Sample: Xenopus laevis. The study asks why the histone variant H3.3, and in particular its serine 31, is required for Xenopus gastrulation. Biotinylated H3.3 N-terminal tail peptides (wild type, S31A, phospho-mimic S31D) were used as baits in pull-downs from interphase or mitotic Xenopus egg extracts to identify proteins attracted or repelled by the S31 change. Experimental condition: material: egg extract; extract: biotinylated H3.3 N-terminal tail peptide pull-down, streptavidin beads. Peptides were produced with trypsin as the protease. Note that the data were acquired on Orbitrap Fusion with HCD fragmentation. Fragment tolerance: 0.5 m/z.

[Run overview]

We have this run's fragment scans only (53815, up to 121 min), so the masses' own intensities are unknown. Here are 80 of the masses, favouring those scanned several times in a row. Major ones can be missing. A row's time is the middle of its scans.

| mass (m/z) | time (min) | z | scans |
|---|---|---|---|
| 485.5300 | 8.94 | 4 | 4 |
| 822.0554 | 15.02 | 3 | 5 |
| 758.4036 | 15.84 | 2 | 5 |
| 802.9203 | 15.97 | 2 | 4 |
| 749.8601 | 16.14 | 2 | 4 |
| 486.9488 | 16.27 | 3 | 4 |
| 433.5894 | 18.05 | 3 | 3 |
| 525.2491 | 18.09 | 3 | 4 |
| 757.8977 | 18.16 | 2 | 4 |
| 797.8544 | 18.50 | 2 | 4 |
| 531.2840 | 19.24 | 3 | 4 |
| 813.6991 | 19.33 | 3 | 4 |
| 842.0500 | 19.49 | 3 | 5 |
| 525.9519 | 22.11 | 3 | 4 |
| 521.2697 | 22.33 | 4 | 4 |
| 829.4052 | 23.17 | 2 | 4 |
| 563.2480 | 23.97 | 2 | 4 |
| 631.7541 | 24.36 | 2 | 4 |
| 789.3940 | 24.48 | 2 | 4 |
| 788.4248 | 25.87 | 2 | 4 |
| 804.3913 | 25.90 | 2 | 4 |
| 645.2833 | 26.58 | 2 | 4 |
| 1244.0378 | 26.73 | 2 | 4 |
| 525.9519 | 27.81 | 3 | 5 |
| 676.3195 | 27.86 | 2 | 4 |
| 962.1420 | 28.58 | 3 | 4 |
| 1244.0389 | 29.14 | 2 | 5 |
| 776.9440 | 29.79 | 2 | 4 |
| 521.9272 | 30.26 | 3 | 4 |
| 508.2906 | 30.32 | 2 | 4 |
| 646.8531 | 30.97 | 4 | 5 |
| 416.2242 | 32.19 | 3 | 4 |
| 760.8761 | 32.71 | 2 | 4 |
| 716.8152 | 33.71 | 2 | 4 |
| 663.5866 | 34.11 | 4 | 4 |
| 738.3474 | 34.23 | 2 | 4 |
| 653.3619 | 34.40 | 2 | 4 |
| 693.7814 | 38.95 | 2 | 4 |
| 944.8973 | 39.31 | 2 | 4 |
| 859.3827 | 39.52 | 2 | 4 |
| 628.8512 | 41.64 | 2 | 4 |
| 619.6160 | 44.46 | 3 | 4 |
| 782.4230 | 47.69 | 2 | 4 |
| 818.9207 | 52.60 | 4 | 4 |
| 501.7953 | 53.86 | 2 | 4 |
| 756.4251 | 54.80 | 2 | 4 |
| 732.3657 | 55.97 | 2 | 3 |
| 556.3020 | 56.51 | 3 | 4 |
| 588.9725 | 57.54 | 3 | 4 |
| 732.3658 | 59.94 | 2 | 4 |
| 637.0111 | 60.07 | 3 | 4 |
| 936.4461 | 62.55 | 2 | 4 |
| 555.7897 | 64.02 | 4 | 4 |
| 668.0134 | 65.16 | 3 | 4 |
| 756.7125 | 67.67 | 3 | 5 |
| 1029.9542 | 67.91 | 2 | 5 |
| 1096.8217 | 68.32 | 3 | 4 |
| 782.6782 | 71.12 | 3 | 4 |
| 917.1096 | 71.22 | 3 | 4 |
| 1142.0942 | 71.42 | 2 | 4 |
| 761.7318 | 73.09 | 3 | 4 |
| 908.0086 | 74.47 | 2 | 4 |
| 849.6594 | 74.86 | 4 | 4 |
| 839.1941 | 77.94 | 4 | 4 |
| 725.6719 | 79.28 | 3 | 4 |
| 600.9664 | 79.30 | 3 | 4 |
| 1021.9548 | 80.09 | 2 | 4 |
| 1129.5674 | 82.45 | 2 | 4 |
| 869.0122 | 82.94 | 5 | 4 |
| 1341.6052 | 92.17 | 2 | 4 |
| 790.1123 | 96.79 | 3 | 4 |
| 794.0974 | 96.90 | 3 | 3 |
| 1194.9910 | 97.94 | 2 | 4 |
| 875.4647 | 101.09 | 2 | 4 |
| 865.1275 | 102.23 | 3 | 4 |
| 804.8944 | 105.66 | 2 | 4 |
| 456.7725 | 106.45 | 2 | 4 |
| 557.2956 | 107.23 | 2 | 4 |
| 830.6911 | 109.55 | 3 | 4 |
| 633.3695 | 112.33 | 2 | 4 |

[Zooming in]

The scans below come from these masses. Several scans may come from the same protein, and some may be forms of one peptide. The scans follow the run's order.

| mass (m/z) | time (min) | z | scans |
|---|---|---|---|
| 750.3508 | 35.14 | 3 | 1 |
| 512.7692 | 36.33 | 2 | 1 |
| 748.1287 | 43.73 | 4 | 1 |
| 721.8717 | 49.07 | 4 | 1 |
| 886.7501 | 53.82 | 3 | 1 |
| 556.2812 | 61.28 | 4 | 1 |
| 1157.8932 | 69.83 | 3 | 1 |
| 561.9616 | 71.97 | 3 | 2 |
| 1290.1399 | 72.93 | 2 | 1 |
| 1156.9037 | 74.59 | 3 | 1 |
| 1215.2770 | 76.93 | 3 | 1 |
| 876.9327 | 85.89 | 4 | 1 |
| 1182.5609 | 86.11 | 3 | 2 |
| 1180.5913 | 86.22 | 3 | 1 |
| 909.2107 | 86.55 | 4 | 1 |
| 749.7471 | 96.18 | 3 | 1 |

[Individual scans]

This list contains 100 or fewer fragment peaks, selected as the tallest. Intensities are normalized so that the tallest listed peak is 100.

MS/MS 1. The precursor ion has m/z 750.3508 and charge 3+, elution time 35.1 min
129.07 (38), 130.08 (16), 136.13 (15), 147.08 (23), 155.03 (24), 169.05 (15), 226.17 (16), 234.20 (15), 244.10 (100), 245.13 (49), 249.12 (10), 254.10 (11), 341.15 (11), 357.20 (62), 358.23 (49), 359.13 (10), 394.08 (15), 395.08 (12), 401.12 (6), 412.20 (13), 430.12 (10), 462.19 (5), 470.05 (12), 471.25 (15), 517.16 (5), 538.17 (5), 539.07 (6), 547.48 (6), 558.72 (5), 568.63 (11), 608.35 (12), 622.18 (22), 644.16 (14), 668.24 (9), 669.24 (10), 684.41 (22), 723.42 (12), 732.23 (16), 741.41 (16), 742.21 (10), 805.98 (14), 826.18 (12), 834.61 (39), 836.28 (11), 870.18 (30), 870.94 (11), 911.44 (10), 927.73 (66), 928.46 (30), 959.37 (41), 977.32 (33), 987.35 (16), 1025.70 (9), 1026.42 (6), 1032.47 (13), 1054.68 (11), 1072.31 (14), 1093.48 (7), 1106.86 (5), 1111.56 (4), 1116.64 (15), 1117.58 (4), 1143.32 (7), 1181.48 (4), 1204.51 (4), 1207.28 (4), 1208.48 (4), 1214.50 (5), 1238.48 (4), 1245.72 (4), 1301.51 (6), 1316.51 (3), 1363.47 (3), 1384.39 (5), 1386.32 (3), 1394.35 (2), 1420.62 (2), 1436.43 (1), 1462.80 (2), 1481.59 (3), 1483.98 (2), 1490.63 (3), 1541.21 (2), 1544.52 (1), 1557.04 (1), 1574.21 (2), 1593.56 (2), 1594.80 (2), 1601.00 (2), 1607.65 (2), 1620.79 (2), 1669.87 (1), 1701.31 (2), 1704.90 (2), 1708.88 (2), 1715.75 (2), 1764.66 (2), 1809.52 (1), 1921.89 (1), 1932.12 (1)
Shortlist:
- AAGPVDAGPEYQKEMNEDISK: 99%
Peak labels: y16²⁺ (927.73); y14²⁺ (834.61); y1-H2O (129.07); y17²⁺ (977.32); y15²⁺ (870.18); y1 (147.08); immonium Y (136.13); y2 (234.20); y13²⁺ (805.98); y7 (836.28); y18²⁺ (1025.70); y9 (1093.48); y9²⁺ (547.48); y4 (462.19); y10-NH3 (1204.51)

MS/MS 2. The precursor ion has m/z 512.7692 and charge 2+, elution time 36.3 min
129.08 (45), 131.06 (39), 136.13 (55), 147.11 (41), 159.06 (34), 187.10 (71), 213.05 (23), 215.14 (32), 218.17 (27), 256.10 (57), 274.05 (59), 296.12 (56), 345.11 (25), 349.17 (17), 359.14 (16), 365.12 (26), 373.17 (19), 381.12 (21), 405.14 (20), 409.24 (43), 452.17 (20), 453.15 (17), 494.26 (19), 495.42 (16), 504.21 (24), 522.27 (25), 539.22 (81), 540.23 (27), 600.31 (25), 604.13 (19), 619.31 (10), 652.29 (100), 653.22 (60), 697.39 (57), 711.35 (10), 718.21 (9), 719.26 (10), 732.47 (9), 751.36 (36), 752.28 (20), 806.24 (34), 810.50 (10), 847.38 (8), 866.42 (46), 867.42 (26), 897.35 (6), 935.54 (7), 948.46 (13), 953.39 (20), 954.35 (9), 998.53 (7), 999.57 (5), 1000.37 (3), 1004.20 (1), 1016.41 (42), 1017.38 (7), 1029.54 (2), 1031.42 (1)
Shortlist:
- ASDVISSFAK: 99%
Peak labels: y6 (652.29); y5 (539.22); b3 (274.05); b3-H2O (256.10); y8 (866.42); y1-H2O (129.08); y1 (147.11); a2 (131.06); y7 (751.36); b2 (159.06); y2 (218.17); y5 M+1 (540.23); y8 M+1 (867.42); y3 (365.12); a4 (345.11); y5-NH3 (522.27); y7 M+1 (752.28); y9 (953.39); y4 (452.17); b4 (373.17); y9 M+1 (954.35); y9-H2O (935.54)

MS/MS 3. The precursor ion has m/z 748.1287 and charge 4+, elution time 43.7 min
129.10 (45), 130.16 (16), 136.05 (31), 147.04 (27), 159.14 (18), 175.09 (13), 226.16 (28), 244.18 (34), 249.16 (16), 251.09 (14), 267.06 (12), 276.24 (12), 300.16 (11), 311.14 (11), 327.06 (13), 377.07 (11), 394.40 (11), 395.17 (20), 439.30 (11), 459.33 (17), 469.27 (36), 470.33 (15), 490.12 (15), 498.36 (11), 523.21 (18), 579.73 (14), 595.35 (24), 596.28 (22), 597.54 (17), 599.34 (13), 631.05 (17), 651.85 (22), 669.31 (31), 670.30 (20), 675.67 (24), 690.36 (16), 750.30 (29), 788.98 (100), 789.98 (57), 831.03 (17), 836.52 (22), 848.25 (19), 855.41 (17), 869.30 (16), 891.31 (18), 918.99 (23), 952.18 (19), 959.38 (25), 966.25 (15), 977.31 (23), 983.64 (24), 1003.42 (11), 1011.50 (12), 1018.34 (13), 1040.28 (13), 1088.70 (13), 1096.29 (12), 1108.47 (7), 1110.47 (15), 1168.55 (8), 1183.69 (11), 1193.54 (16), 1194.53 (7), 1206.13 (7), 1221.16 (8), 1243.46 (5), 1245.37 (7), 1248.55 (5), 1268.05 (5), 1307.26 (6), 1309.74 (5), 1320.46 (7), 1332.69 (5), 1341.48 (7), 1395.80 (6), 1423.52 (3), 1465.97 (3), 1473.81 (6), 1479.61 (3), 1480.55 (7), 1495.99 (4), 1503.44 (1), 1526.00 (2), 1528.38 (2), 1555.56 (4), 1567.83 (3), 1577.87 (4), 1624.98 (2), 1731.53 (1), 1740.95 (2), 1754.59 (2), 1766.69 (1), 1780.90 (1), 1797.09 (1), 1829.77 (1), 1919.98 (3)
Shortlist:
- EHQLSLQTCQENPPAQEAQSVSIPKPK selected as M+2: 95%
Peak labels: y15²⁺ (788.98); y1-H2O (129.10); y4 (469.27); y2 (244.18); y6 (669.31); y2-H2O (226.16); y1 (147.04); b5 (595.35); y9 (983.64); b7 (836.52); b3 (395.17); y8 (855.41); b6-H2O (690.36); b2-H2O (249.16); y4 M+1 (470.33); b4-H2O (490.12); b20²⁺ (1110.47); b9 (1040.28); b2 (267.06); b3-H2O (377.07); y11 (1183.69); b18²⁺ (1003.42); b10 (1168.55); y14 (1479.61)

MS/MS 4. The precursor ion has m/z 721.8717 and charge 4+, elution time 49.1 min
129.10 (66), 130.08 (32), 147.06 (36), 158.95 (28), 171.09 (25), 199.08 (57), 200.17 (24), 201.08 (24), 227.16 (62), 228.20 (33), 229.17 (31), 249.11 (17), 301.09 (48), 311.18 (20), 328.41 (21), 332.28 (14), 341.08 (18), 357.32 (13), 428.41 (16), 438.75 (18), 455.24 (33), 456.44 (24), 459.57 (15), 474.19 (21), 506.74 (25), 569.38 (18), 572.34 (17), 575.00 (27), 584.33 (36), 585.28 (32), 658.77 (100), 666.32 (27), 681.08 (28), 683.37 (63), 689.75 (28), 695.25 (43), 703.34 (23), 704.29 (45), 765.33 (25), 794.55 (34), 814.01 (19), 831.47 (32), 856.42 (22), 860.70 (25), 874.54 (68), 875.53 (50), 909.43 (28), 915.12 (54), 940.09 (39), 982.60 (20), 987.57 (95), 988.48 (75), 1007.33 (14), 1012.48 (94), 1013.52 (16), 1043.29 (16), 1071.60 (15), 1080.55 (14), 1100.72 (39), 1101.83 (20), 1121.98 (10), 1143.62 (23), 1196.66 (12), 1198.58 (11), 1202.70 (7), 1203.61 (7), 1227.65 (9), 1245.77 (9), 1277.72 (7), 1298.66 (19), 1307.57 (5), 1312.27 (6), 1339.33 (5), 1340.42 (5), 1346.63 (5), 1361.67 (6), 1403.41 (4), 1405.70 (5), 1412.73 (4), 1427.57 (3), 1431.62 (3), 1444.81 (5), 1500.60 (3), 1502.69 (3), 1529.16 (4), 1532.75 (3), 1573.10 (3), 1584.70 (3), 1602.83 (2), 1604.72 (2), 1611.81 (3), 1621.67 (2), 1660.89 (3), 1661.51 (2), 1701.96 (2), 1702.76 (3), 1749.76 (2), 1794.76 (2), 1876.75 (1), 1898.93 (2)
Shortlist:
- VEKVQVPEPESSELEMDNRLVAQQK selected as M+2: 99%
Peak labels: y17³⁺ (658.77); y17²⁺ (987.57); y15²⁺ (874.54); y1-H2O (129.10); b6 (683.37); y19²⁺ (1100.72); b5 (584.33); y1 (147.06); b8²⁺ (455.24); b8 (909.43); b6-NH3 or y11²⁺ (666.32); a2 (201.08); y4 (474.19); y9 (1071.60); b3 (357.32); y10 (1202.70); y12 (1444.81); y14 (1660.89); y16 (1876.75)

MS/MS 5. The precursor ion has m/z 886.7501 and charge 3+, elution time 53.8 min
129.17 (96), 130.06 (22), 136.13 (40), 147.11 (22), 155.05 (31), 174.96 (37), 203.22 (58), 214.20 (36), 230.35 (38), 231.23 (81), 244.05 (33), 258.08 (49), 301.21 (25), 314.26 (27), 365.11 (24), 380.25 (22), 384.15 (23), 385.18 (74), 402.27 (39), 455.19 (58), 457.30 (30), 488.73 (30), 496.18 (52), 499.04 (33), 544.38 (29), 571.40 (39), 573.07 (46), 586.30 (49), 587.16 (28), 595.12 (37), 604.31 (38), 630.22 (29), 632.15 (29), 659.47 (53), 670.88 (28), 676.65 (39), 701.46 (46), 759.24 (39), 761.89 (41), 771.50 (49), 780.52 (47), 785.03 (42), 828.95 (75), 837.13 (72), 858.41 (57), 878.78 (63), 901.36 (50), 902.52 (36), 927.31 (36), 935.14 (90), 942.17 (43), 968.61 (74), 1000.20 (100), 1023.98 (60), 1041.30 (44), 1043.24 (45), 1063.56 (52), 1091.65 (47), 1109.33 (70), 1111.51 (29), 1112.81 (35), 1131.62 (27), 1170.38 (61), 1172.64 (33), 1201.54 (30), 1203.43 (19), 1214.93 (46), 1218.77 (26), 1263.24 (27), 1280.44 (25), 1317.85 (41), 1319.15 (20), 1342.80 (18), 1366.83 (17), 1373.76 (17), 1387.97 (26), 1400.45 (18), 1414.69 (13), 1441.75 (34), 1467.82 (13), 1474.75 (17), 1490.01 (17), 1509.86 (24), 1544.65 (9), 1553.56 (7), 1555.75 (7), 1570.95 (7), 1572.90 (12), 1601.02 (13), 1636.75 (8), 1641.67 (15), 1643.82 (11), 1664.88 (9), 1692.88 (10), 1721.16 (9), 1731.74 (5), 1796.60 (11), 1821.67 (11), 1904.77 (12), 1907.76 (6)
Shortlist: unidentified

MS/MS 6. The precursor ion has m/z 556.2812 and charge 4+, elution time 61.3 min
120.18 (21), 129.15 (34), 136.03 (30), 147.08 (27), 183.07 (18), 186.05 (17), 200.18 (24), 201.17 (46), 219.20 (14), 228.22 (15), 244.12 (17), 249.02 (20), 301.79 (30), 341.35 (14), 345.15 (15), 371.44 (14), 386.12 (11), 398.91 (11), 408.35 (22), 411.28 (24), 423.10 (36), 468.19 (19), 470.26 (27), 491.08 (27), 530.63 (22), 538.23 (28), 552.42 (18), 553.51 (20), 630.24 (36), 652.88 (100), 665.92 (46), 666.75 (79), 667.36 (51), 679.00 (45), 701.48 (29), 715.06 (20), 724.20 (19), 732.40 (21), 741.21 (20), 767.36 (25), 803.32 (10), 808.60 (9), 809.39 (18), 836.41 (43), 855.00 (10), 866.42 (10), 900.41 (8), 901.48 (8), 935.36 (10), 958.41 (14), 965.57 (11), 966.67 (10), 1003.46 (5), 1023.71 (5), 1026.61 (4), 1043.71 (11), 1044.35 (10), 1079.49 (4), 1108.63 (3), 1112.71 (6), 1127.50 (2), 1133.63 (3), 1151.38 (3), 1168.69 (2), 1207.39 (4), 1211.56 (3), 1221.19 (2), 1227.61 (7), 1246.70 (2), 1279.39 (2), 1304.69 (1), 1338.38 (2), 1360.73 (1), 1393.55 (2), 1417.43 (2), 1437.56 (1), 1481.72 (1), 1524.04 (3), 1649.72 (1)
Shortlist: not identified

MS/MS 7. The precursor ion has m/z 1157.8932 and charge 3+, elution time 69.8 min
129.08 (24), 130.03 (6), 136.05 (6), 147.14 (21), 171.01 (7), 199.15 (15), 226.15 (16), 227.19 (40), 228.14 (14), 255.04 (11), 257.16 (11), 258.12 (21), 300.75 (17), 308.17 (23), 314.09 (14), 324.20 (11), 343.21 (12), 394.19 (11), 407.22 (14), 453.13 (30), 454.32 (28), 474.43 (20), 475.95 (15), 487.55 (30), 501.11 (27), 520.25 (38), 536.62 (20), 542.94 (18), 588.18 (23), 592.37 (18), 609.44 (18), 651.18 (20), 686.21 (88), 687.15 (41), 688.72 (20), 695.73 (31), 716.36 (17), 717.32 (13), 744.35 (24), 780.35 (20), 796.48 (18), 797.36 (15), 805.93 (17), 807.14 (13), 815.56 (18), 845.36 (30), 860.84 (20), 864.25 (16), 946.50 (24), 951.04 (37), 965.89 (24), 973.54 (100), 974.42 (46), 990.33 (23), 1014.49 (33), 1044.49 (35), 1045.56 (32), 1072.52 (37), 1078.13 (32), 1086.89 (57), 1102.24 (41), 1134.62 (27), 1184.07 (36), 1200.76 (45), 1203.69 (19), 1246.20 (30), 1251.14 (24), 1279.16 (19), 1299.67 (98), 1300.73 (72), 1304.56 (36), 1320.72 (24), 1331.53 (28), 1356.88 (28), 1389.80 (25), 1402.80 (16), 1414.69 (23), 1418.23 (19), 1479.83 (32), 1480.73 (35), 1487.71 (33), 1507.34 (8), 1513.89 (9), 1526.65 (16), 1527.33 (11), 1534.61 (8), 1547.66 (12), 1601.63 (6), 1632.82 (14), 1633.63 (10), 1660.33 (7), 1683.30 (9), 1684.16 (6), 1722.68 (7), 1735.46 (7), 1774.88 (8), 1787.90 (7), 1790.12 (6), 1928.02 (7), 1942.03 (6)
Shortlist:
- VAHVLPVEQVQVPEPESSELEMDDQPDAQQK: 99%
Peak labels: b9 (973.54); b12 (1299.67); y6 (686.21); b12 M+1 (1300.73); y19²⁺ (1086.89); b9 M+1 (974.42); y21²⁺ or b11 (1200.76); y6 M+1 (687.15); b5 (520.25); b10 (1072.52); y11 (1304.56); y9 (1044.49); b8 (845.36); b9²⁺ (487.55); b24-H2O²⁺ (1320.72); y1-H2O (129.08); b3 (308.17); y10²⁺ (588.18); y2-NH3 (258.12); y1 (147.14); y15²⁺ (860.84); y4 (474.43); b7 (716.36); b4 (407.22); y2-H2O (257.16); b2 (171.01)

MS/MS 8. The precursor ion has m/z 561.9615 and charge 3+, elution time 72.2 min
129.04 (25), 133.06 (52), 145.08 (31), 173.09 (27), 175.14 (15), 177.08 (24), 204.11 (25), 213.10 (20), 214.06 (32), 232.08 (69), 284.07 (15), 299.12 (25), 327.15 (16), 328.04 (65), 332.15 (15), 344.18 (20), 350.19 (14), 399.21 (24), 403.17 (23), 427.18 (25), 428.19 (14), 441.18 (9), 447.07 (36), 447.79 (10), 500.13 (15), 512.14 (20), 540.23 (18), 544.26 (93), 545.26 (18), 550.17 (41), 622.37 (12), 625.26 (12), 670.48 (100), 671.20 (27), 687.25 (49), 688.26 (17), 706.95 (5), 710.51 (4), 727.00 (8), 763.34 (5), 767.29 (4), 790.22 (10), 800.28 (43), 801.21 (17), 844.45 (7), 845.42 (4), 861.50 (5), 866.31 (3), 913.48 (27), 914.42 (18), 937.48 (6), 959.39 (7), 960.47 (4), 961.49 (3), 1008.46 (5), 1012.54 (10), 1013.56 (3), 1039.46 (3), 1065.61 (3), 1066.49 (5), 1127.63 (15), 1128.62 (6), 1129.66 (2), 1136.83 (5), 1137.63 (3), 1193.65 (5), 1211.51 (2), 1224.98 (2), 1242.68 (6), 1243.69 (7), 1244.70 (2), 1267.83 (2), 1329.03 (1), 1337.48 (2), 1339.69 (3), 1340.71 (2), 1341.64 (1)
Shortlist:
- SSHNMQIQREKLGR: 98%
Peak labels: b11²⁺ (670.48); y2 (232.08); y11²⁺ (687.25); y2-H2O or b4²⁺ (214.06); y3²⁺ (173.09); b5-NH3 (540.23); y3-H2O (327.15); y9 (1127.63); a3 (284.07); y1 or b2 (175.14); y8²⁺ (500.13); b12²⁺ (727.00); y9 M+1 (1128.62); b10-H2O (1193.65); b11 (1339.69); b11 M+1 (1340.71); b10 (1211.51)

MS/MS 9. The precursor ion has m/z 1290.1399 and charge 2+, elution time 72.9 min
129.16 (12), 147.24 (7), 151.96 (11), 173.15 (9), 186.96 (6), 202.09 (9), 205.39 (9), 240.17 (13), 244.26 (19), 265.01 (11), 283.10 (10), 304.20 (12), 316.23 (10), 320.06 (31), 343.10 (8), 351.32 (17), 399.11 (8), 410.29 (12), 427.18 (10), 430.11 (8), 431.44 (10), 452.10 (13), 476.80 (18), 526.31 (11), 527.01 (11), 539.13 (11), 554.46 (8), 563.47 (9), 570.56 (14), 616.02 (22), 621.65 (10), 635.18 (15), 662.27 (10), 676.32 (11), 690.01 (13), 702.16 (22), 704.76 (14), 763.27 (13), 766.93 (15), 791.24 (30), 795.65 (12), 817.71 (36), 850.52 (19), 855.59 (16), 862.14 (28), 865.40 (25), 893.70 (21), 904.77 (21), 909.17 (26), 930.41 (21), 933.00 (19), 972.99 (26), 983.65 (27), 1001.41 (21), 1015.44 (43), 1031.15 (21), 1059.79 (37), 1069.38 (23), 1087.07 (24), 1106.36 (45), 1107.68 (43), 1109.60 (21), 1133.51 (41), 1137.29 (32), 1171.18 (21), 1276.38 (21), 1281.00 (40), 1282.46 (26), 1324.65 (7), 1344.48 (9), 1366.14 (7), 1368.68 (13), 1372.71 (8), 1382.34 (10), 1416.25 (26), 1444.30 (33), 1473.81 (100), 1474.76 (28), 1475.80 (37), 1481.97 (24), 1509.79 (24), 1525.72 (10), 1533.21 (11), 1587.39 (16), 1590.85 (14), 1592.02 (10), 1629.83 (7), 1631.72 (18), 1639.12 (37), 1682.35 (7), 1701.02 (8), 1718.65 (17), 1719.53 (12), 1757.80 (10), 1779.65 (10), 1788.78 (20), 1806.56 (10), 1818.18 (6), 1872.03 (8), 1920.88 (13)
Shortlist: no reliable match

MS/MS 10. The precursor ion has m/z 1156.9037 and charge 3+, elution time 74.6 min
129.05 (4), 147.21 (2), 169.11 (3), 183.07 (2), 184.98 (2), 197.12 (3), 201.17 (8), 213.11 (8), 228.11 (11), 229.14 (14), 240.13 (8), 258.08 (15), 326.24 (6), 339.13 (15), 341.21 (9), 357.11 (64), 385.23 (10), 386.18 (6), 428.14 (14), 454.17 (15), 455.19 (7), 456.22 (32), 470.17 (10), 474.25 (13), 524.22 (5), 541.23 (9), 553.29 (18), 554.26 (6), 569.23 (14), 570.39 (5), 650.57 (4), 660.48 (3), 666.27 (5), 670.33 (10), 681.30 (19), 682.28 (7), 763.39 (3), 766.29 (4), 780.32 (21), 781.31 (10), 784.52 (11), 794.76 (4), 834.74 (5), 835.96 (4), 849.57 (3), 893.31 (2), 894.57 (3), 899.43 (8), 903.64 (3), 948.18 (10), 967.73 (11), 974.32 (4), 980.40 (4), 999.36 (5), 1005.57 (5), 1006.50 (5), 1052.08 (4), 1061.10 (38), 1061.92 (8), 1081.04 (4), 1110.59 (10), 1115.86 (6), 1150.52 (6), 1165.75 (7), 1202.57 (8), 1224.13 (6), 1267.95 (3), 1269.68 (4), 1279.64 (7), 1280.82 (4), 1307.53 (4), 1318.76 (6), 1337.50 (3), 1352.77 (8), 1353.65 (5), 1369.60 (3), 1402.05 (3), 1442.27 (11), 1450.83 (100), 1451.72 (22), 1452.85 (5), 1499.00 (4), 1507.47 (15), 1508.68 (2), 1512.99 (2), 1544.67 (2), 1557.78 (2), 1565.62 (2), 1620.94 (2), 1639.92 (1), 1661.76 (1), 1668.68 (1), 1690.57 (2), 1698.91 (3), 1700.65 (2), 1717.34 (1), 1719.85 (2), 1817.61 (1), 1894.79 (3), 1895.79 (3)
Shortlist:
- VEQVLPVEQVQVPEPEHSELGMDDNPVAQQK: 99%
Peak labels: y26²⁺ (1450.83); b3 (357.11); y19²⁺ (1061.10); b4 (456.22); y2-NH3 (258.08); y27²⁺ (1507.47); b3-H2O (339.13); b2 (229.14); a4 (428.14); b5 (569.23); y4 (474.25); y26³⁺ (967.73); y7 (784.52); y6 (670.33); y20²⁺ (1110.59); y17²⁺ (948.18); y3-H2O (385.23); a5 (541.23); y24²⁺ (1352.77); y11 (1202.57); a2 (201.17); y22²⁺ (1224.13); b5 M+1 (570.39); b6 (666.27); y19-H2O²⁺ (1052.08); y1-H2O (129.05); y25²⁺ (1402.05); y17 M+1 (1895.79); y17 (1894.79); b8 (894.57); y1 (147.21); b14-NH3 (1557.78); y15 (1668.68)

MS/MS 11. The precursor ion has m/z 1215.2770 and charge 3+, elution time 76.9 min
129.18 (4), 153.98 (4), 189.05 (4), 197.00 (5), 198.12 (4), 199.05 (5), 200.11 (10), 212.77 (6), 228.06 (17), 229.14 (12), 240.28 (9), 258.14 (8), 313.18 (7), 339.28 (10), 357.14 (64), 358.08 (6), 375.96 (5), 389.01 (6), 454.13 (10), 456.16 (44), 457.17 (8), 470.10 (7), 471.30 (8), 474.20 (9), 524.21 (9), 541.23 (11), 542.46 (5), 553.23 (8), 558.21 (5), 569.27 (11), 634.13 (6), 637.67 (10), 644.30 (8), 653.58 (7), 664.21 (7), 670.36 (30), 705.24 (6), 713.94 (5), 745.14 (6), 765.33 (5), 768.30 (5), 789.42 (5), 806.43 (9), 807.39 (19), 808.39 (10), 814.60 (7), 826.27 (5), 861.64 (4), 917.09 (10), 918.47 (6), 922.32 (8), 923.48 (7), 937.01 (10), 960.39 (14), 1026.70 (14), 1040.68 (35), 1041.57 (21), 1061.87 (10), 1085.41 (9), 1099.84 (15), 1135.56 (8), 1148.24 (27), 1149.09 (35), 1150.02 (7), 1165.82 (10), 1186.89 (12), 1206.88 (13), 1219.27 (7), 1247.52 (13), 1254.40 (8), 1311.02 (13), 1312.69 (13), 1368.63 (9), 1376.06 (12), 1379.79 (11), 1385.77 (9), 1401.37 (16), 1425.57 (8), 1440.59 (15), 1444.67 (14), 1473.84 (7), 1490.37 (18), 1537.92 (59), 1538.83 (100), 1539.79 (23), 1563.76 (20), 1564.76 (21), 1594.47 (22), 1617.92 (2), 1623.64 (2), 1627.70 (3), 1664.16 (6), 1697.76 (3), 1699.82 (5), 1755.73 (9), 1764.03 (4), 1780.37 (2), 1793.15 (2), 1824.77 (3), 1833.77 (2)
Shortlist:
- VEQVLPVEQVQVPEPERFELEMDDHPVAQQK selected as M+1: 90%
Peak labels: b3 (357.14); y26²⁺ (1537.92); b4 (456.16); y6 (670.36); y19²⁺ (1148.24); y27²⁺ (1594.47); y7 (807.39); y18²⁺ (1099.84); y24³⁺ (960.39); y22²⁺ (1311.02); b5 (569.27); y23³⁺ (917.09); y7 M+1 (808.39); y4 (474.20); y8 or y15²⁺ (922.32); y2-NH3 (258.14); b3 M+1 (358.08); b7 (765.33); y7-H2O (789.42)

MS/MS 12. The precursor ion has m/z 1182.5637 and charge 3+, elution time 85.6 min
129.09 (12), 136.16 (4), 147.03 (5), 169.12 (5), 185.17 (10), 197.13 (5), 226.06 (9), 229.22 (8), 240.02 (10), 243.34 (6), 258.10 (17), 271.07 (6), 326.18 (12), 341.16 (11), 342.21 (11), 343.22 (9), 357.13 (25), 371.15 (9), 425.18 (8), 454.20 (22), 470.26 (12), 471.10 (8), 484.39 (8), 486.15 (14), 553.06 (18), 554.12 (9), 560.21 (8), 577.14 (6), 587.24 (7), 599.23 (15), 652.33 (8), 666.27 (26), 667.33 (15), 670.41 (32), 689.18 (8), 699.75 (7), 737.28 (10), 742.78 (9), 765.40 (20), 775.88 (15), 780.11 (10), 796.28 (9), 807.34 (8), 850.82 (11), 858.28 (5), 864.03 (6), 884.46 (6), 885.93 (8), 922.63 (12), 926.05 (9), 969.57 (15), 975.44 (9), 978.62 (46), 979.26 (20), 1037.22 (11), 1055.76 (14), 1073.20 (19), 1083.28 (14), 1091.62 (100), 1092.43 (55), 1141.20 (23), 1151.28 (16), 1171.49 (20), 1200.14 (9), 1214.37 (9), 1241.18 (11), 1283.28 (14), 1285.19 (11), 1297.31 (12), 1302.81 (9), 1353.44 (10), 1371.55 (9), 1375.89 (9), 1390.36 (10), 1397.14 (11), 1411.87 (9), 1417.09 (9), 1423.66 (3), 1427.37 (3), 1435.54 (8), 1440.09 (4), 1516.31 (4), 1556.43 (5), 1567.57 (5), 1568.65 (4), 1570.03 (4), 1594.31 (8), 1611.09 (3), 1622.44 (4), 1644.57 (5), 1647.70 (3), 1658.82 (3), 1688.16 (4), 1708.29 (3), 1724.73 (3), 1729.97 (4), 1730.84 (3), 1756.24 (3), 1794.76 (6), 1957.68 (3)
Shortlist:
- VEQELPVEQVLVPEPECSELEMDDHPVAQQK selected as M+1: 95%
Peak labels: y19²⁺ (1091.62); y17²⁺ (978.62); y6 (670.41); b3 (357.13); y20²⁺ (1141.20); y2-NH3 (258.10); y17-H2O²⁺ (969.57); b5 (599.23); b4 (486.15); y1-H2O (129.09); y24²⁺ (1375.89); y6-H2O (652.33); y7 (807.34); y1 (147.03)

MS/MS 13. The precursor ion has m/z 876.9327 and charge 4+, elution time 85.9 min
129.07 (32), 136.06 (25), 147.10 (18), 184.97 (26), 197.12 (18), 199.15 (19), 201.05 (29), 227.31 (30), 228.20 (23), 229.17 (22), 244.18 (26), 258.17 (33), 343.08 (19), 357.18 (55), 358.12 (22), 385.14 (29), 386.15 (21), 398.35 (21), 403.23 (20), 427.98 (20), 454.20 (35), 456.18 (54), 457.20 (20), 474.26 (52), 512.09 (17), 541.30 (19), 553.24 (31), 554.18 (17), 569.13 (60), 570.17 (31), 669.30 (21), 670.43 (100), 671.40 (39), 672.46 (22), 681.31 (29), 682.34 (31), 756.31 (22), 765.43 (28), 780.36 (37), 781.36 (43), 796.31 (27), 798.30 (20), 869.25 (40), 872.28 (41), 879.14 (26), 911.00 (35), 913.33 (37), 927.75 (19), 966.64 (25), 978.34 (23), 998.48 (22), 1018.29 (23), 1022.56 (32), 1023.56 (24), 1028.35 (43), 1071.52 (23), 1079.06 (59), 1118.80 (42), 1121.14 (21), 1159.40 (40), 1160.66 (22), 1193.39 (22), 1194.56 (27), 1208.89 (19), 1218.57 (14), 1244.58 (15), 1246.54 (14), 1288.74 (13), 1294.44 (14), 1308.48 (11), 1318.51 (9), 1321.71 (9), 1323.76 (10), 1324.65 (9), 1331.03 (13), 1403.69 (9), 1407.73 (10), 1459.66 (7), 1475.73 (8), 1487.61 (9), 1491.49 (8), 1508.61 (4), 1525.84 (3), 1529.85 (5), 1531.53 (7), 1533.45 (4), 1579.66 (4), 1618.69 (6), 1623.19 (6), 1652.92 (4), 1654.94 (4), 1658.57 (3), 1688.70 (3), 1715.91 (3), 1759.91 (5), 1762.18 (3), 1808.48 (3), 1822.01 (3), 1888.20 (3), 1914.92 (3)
Shortlist:
- VEQVLPVEQVQVPEPESSELEMDDQPVAQQK: 99%
Peak labels: y6 (670.43); b5 (569.13); y19²⁺ (1079.06); b3 (357.18); b4 (456.18); y4 (474.26); y9 (1028.35); y7-NH3 (781.36); precursor-H2O⁴⁺ (872.28); y10 (1159.40); y6 M+1 (671.40); y8 (913.33); y7-H2O (780.36); b9 (1022.56); y1-H2O (129.07); y3-H2O (385.14); a2 (201.05); b7 (765.43); b9 M+1 (1023.56); y7 (798.30); y3 (403.23); b4 M+1 (457.20); a5 (541.30); y1 (147.10); y11 (1288.74); y26-H2O²⁺ (1459.66); b15-NH3 (1654.94)

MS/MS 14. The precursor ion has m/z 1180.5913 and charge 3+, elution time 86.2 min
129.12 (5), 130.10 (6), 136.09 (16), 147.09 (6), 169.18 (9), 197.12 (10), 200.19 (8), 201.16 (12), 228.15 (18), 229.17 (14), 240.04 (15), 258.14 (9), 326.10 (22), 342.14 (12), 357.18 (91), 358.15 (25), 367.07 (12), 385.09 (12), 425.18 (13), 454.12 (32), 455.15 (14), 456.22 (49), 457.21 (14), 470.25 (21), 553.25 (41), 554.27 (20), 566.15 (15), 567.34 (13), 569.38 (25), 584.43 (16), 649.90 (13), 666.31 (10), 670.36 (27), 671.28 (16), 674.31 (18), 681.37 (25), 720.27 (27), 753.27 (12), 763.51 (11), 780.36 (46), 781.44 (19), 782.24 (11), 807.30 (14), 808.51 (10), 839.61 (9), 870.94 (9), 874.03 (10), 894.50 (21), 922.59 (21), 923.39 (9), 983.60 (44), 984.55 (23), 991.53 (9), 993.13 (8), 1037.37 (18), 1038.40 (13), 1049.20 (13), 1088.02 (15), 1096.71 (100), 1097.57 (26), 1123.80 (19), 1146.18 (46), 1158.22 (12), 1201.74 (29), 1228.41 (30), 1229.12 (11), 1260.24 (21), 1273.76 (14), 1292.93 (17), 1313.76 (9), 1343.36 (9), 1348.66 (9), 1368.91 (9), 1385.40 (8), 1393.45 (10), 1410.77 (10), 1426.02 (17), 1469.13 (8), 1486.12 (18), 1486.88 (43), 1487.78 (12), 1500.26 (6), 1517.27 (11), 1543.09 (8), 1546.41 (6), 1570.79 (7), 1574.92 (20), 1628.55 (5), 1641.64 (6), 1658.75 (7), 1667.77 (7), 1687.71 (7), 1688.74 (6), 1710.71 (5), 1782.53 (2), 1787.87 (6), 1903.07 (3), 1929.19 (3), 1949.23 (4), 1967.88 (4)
Shortlist:
- VEQVLPVEQVQVPEPEISELEMDDHPVAQQK: 99%
Peak labels: y19²⁺ (1096.71); b3 (357.18); b4 (456.22); y20²⁺ (1146.18); y17²⁺ (983.60); y6 (670.36); b5 (569.38); b3 M+1 (358.15); y8 (922.59); b8 (894.50); b14 (1574.92); y9 (1037.37); y26²⁺ (1486.12); y6 M+1 (671.28); y21³⁺ or y7 (807.30); y9 M+1 (1038.40); a2 (201.16); b6 (666.31); y12 (1410.77); y8 M+1 (923.39); y2-NH3 (258.14); b12 (1348.66); y27²⁺ (1543.09); y1 (147.09); y1-NH3 (130.10); y1-H2O (129.12)

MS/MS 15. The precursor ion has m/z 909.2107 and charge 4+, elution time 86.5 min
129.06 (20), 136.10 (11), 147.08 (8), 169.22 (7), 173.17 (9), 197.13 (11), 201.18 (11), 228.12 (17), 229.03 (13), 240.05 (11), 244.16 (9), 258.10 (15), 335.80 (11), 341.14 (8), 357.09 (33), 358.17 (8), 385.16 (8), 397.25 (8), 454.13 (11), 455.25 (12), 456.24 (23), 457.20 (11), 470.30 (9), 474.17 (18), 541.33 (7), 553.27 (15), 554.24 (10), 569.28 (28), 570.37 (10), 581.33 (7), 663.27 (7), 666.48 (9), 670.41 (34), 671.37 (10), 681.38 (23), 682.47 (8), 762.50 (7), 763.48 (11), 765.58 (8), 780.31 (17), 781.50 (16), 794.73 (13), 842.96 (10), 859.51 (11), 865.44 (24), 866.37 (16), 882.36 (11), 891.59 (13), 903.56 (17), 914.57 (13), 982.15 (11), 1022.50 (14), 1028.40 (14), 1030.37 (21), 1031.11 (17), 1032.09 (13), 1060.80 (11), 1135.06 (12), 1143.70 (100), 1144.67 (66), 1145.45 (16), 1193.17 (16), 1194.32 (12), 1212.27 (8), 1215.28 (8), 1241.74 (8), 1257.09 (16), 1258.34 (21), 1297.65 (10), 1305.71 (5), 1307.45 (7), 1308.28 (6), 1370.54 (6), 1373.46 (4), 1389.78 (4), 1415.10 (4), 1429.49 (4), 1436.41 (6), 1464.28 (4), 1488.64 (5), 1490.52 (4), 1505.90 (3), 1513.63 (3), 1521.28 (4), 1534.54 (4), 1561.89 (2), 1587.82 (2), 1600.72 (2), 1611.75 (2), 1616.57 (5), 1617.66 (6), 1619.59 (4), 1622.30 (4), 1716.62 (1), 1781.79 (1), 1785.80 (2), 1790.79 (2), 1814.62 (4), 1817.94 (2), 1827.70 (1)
Shortlist:
- VEQVLPVEQVQVPEPERFELEMDDQPVAQQK: 99%
Peak labels: y19²⁺ (1143.70); y6 (670.41); b3 (357.09); b5 (569.28); b4 (456.24); y17²⁺ (1030.37); y1-H2O (129.06); y4 (474.17); y7-H2O (780.31); y21²⁺ (1257.09); y20²⁺ (1193.17); y2-NH3 (258.10); y9 (1028.40); b9 (1022.50); y6²⁺ (335.80); y16²⁺ (982.15); b5 M+1 (570.37); y22-H2O²⁺ (1297.65); y6 M+1 (671.37); b6 (666.48); b3 M+1 (358.17); y1 (147.08); y3-H2O (385.16); a5 (541.33); y23²⁺ (1370.54); y13-NH3 (1513.63)

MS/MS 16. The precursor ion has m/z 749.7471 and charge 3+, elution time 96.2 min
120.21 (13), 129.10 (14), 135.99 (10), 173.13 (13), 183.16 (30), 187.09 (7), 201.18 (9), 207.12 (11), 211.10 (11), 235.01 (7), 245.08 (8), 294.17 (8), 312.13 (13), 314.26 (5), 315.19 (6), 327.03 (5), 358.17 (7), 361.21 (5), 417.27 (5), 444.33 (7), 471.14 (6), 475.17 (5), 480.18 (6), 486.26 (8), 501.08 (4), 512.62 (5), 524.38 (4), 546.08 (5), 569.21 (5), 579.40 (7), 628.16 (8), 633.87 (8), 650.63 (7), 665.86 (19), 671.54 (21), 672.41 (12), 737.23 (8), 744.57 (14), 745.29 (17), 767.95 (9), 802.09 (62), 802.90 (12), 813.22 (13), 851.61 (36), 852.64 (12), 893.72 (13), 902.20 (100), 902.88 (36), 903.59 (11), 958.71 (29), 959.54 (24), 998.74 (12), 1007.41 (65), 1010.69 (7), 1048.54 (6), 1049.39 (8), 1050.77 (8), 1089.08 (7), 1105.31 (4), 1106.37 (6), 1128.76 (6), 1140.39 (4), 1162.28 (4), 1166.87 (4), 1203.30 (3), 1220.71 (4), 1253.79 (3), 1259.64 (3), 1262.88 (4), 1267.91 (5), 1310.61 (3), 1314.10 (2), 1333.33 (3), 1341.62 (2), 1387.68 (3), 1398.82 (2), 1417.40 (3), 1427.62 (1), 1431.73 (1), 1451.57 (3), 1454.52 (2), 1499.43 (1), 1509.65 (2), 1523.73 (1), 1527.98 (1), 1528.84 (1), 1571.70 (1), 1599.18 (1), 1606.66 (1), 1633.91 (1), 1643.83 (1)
Shortlist:
- FSPLTVNFVNLLAENGRLSR: 90%
Peak labels: y16²⁺ (902.20); y18²⁺ (1007.41); y14²⁺ (802.09); y15²⁺ (851.61); y8 (902.88); y17²⁺ (958.71); y12²⁺ (671.54); y18-H2O³⁺ (665.86); y13²⁺ (745.29); immonium F (120.21); a2 (207.12); y2-NH3 (245.08); y19²⁺ (1050.77); b2 (235.01); y3-NH3 (358.17); y10 (1128.76); a4 (417.27)

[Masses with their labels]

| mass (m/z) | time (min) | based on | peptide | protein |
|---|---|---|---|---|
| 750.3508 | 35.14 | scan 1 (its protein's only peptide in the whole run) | AAGPVDAGPEYQKEMNEDISK | atp5pf.L (rests on one peptide) |
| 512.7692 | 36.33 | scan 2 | ASDVISSFAK | ATP synthase peripheral stalk subunit OSCP, mitochondrial (Q6NTS9) |
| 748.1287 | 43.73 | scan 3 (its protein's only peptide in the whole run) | EHQLSLQTCQENPPAQEAQSVSIPKPK selected as M+2 | znrd2.S (rests on one peptide) |
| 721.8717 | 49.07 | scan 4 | VEKVQVPEPESSELEMDNRLVAQQK selected as M+2 | dlgap5.L |
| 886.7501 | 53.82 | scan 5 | unknown | - |
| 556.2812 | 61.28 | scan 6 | unknown | - |
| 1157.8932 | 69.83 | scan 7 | VAHVLPVEQVQVPEPESSELEMDDQPDAQQK | dlgap5.L |
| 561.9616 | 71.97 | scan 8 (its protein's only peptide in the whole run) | SSHNMQIQREKLGR | c4h11orf96.S (rests on one peptide) |
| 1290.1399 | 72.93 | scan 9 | unknown | - |
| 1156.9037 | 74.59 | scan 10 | VEQVLPVEQVQVPEPEHSELGMDDNPVAQQK | dlgap5.L |
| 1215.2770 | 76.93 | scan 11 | VEQVLPVEQVQVPEPERFELEMDDHPVAQQK selected as M+1 | dlgap5.L |
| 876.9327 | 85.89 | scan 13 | VEQVLPVEQVQVPEPESSELEMDDQPVAQQK | dlgap5.L |
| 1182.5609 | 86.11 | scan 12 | VEQELPVEQVLVPEPECSELEMDDHPVAQQK selected as M+1 | dlgap5.L |
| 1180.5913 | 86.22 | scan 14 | VEQVLPVEQVQVPEPEISELEMDDHPVAQQK | dlgap5.L |
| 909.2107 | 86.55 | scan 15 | VEQVLPVEQVQVPEPERFELEMDDQPVAQQK | dlgap5.L |
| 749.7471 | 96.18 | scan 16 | FSPLTVNFVNLLAENGRLSR | ATP synthase peripheral stalk subunit OSCP, mitochondrial (Q6NTS9) |

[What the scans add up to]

- Scans 2 and 16: 2 peptides of ATP synthase peripheral stalk subunit OSCP, mitochondrial (LOC414601, Q6NTS9). These scans cover residues 115-144 of its 227 residues.
- Scans 4, 7, 10, 11, 12, 13, 14 and 15: 8 peptides of Uncharacterized protein LOC735156 isoform X1 (dlgap5.L, A0A8J1LF02). These scans cover residues 465-495, 521-551, 577-601, 677-738, 894-924, 1016-1046 and 1078-1108 of its 1599 residues.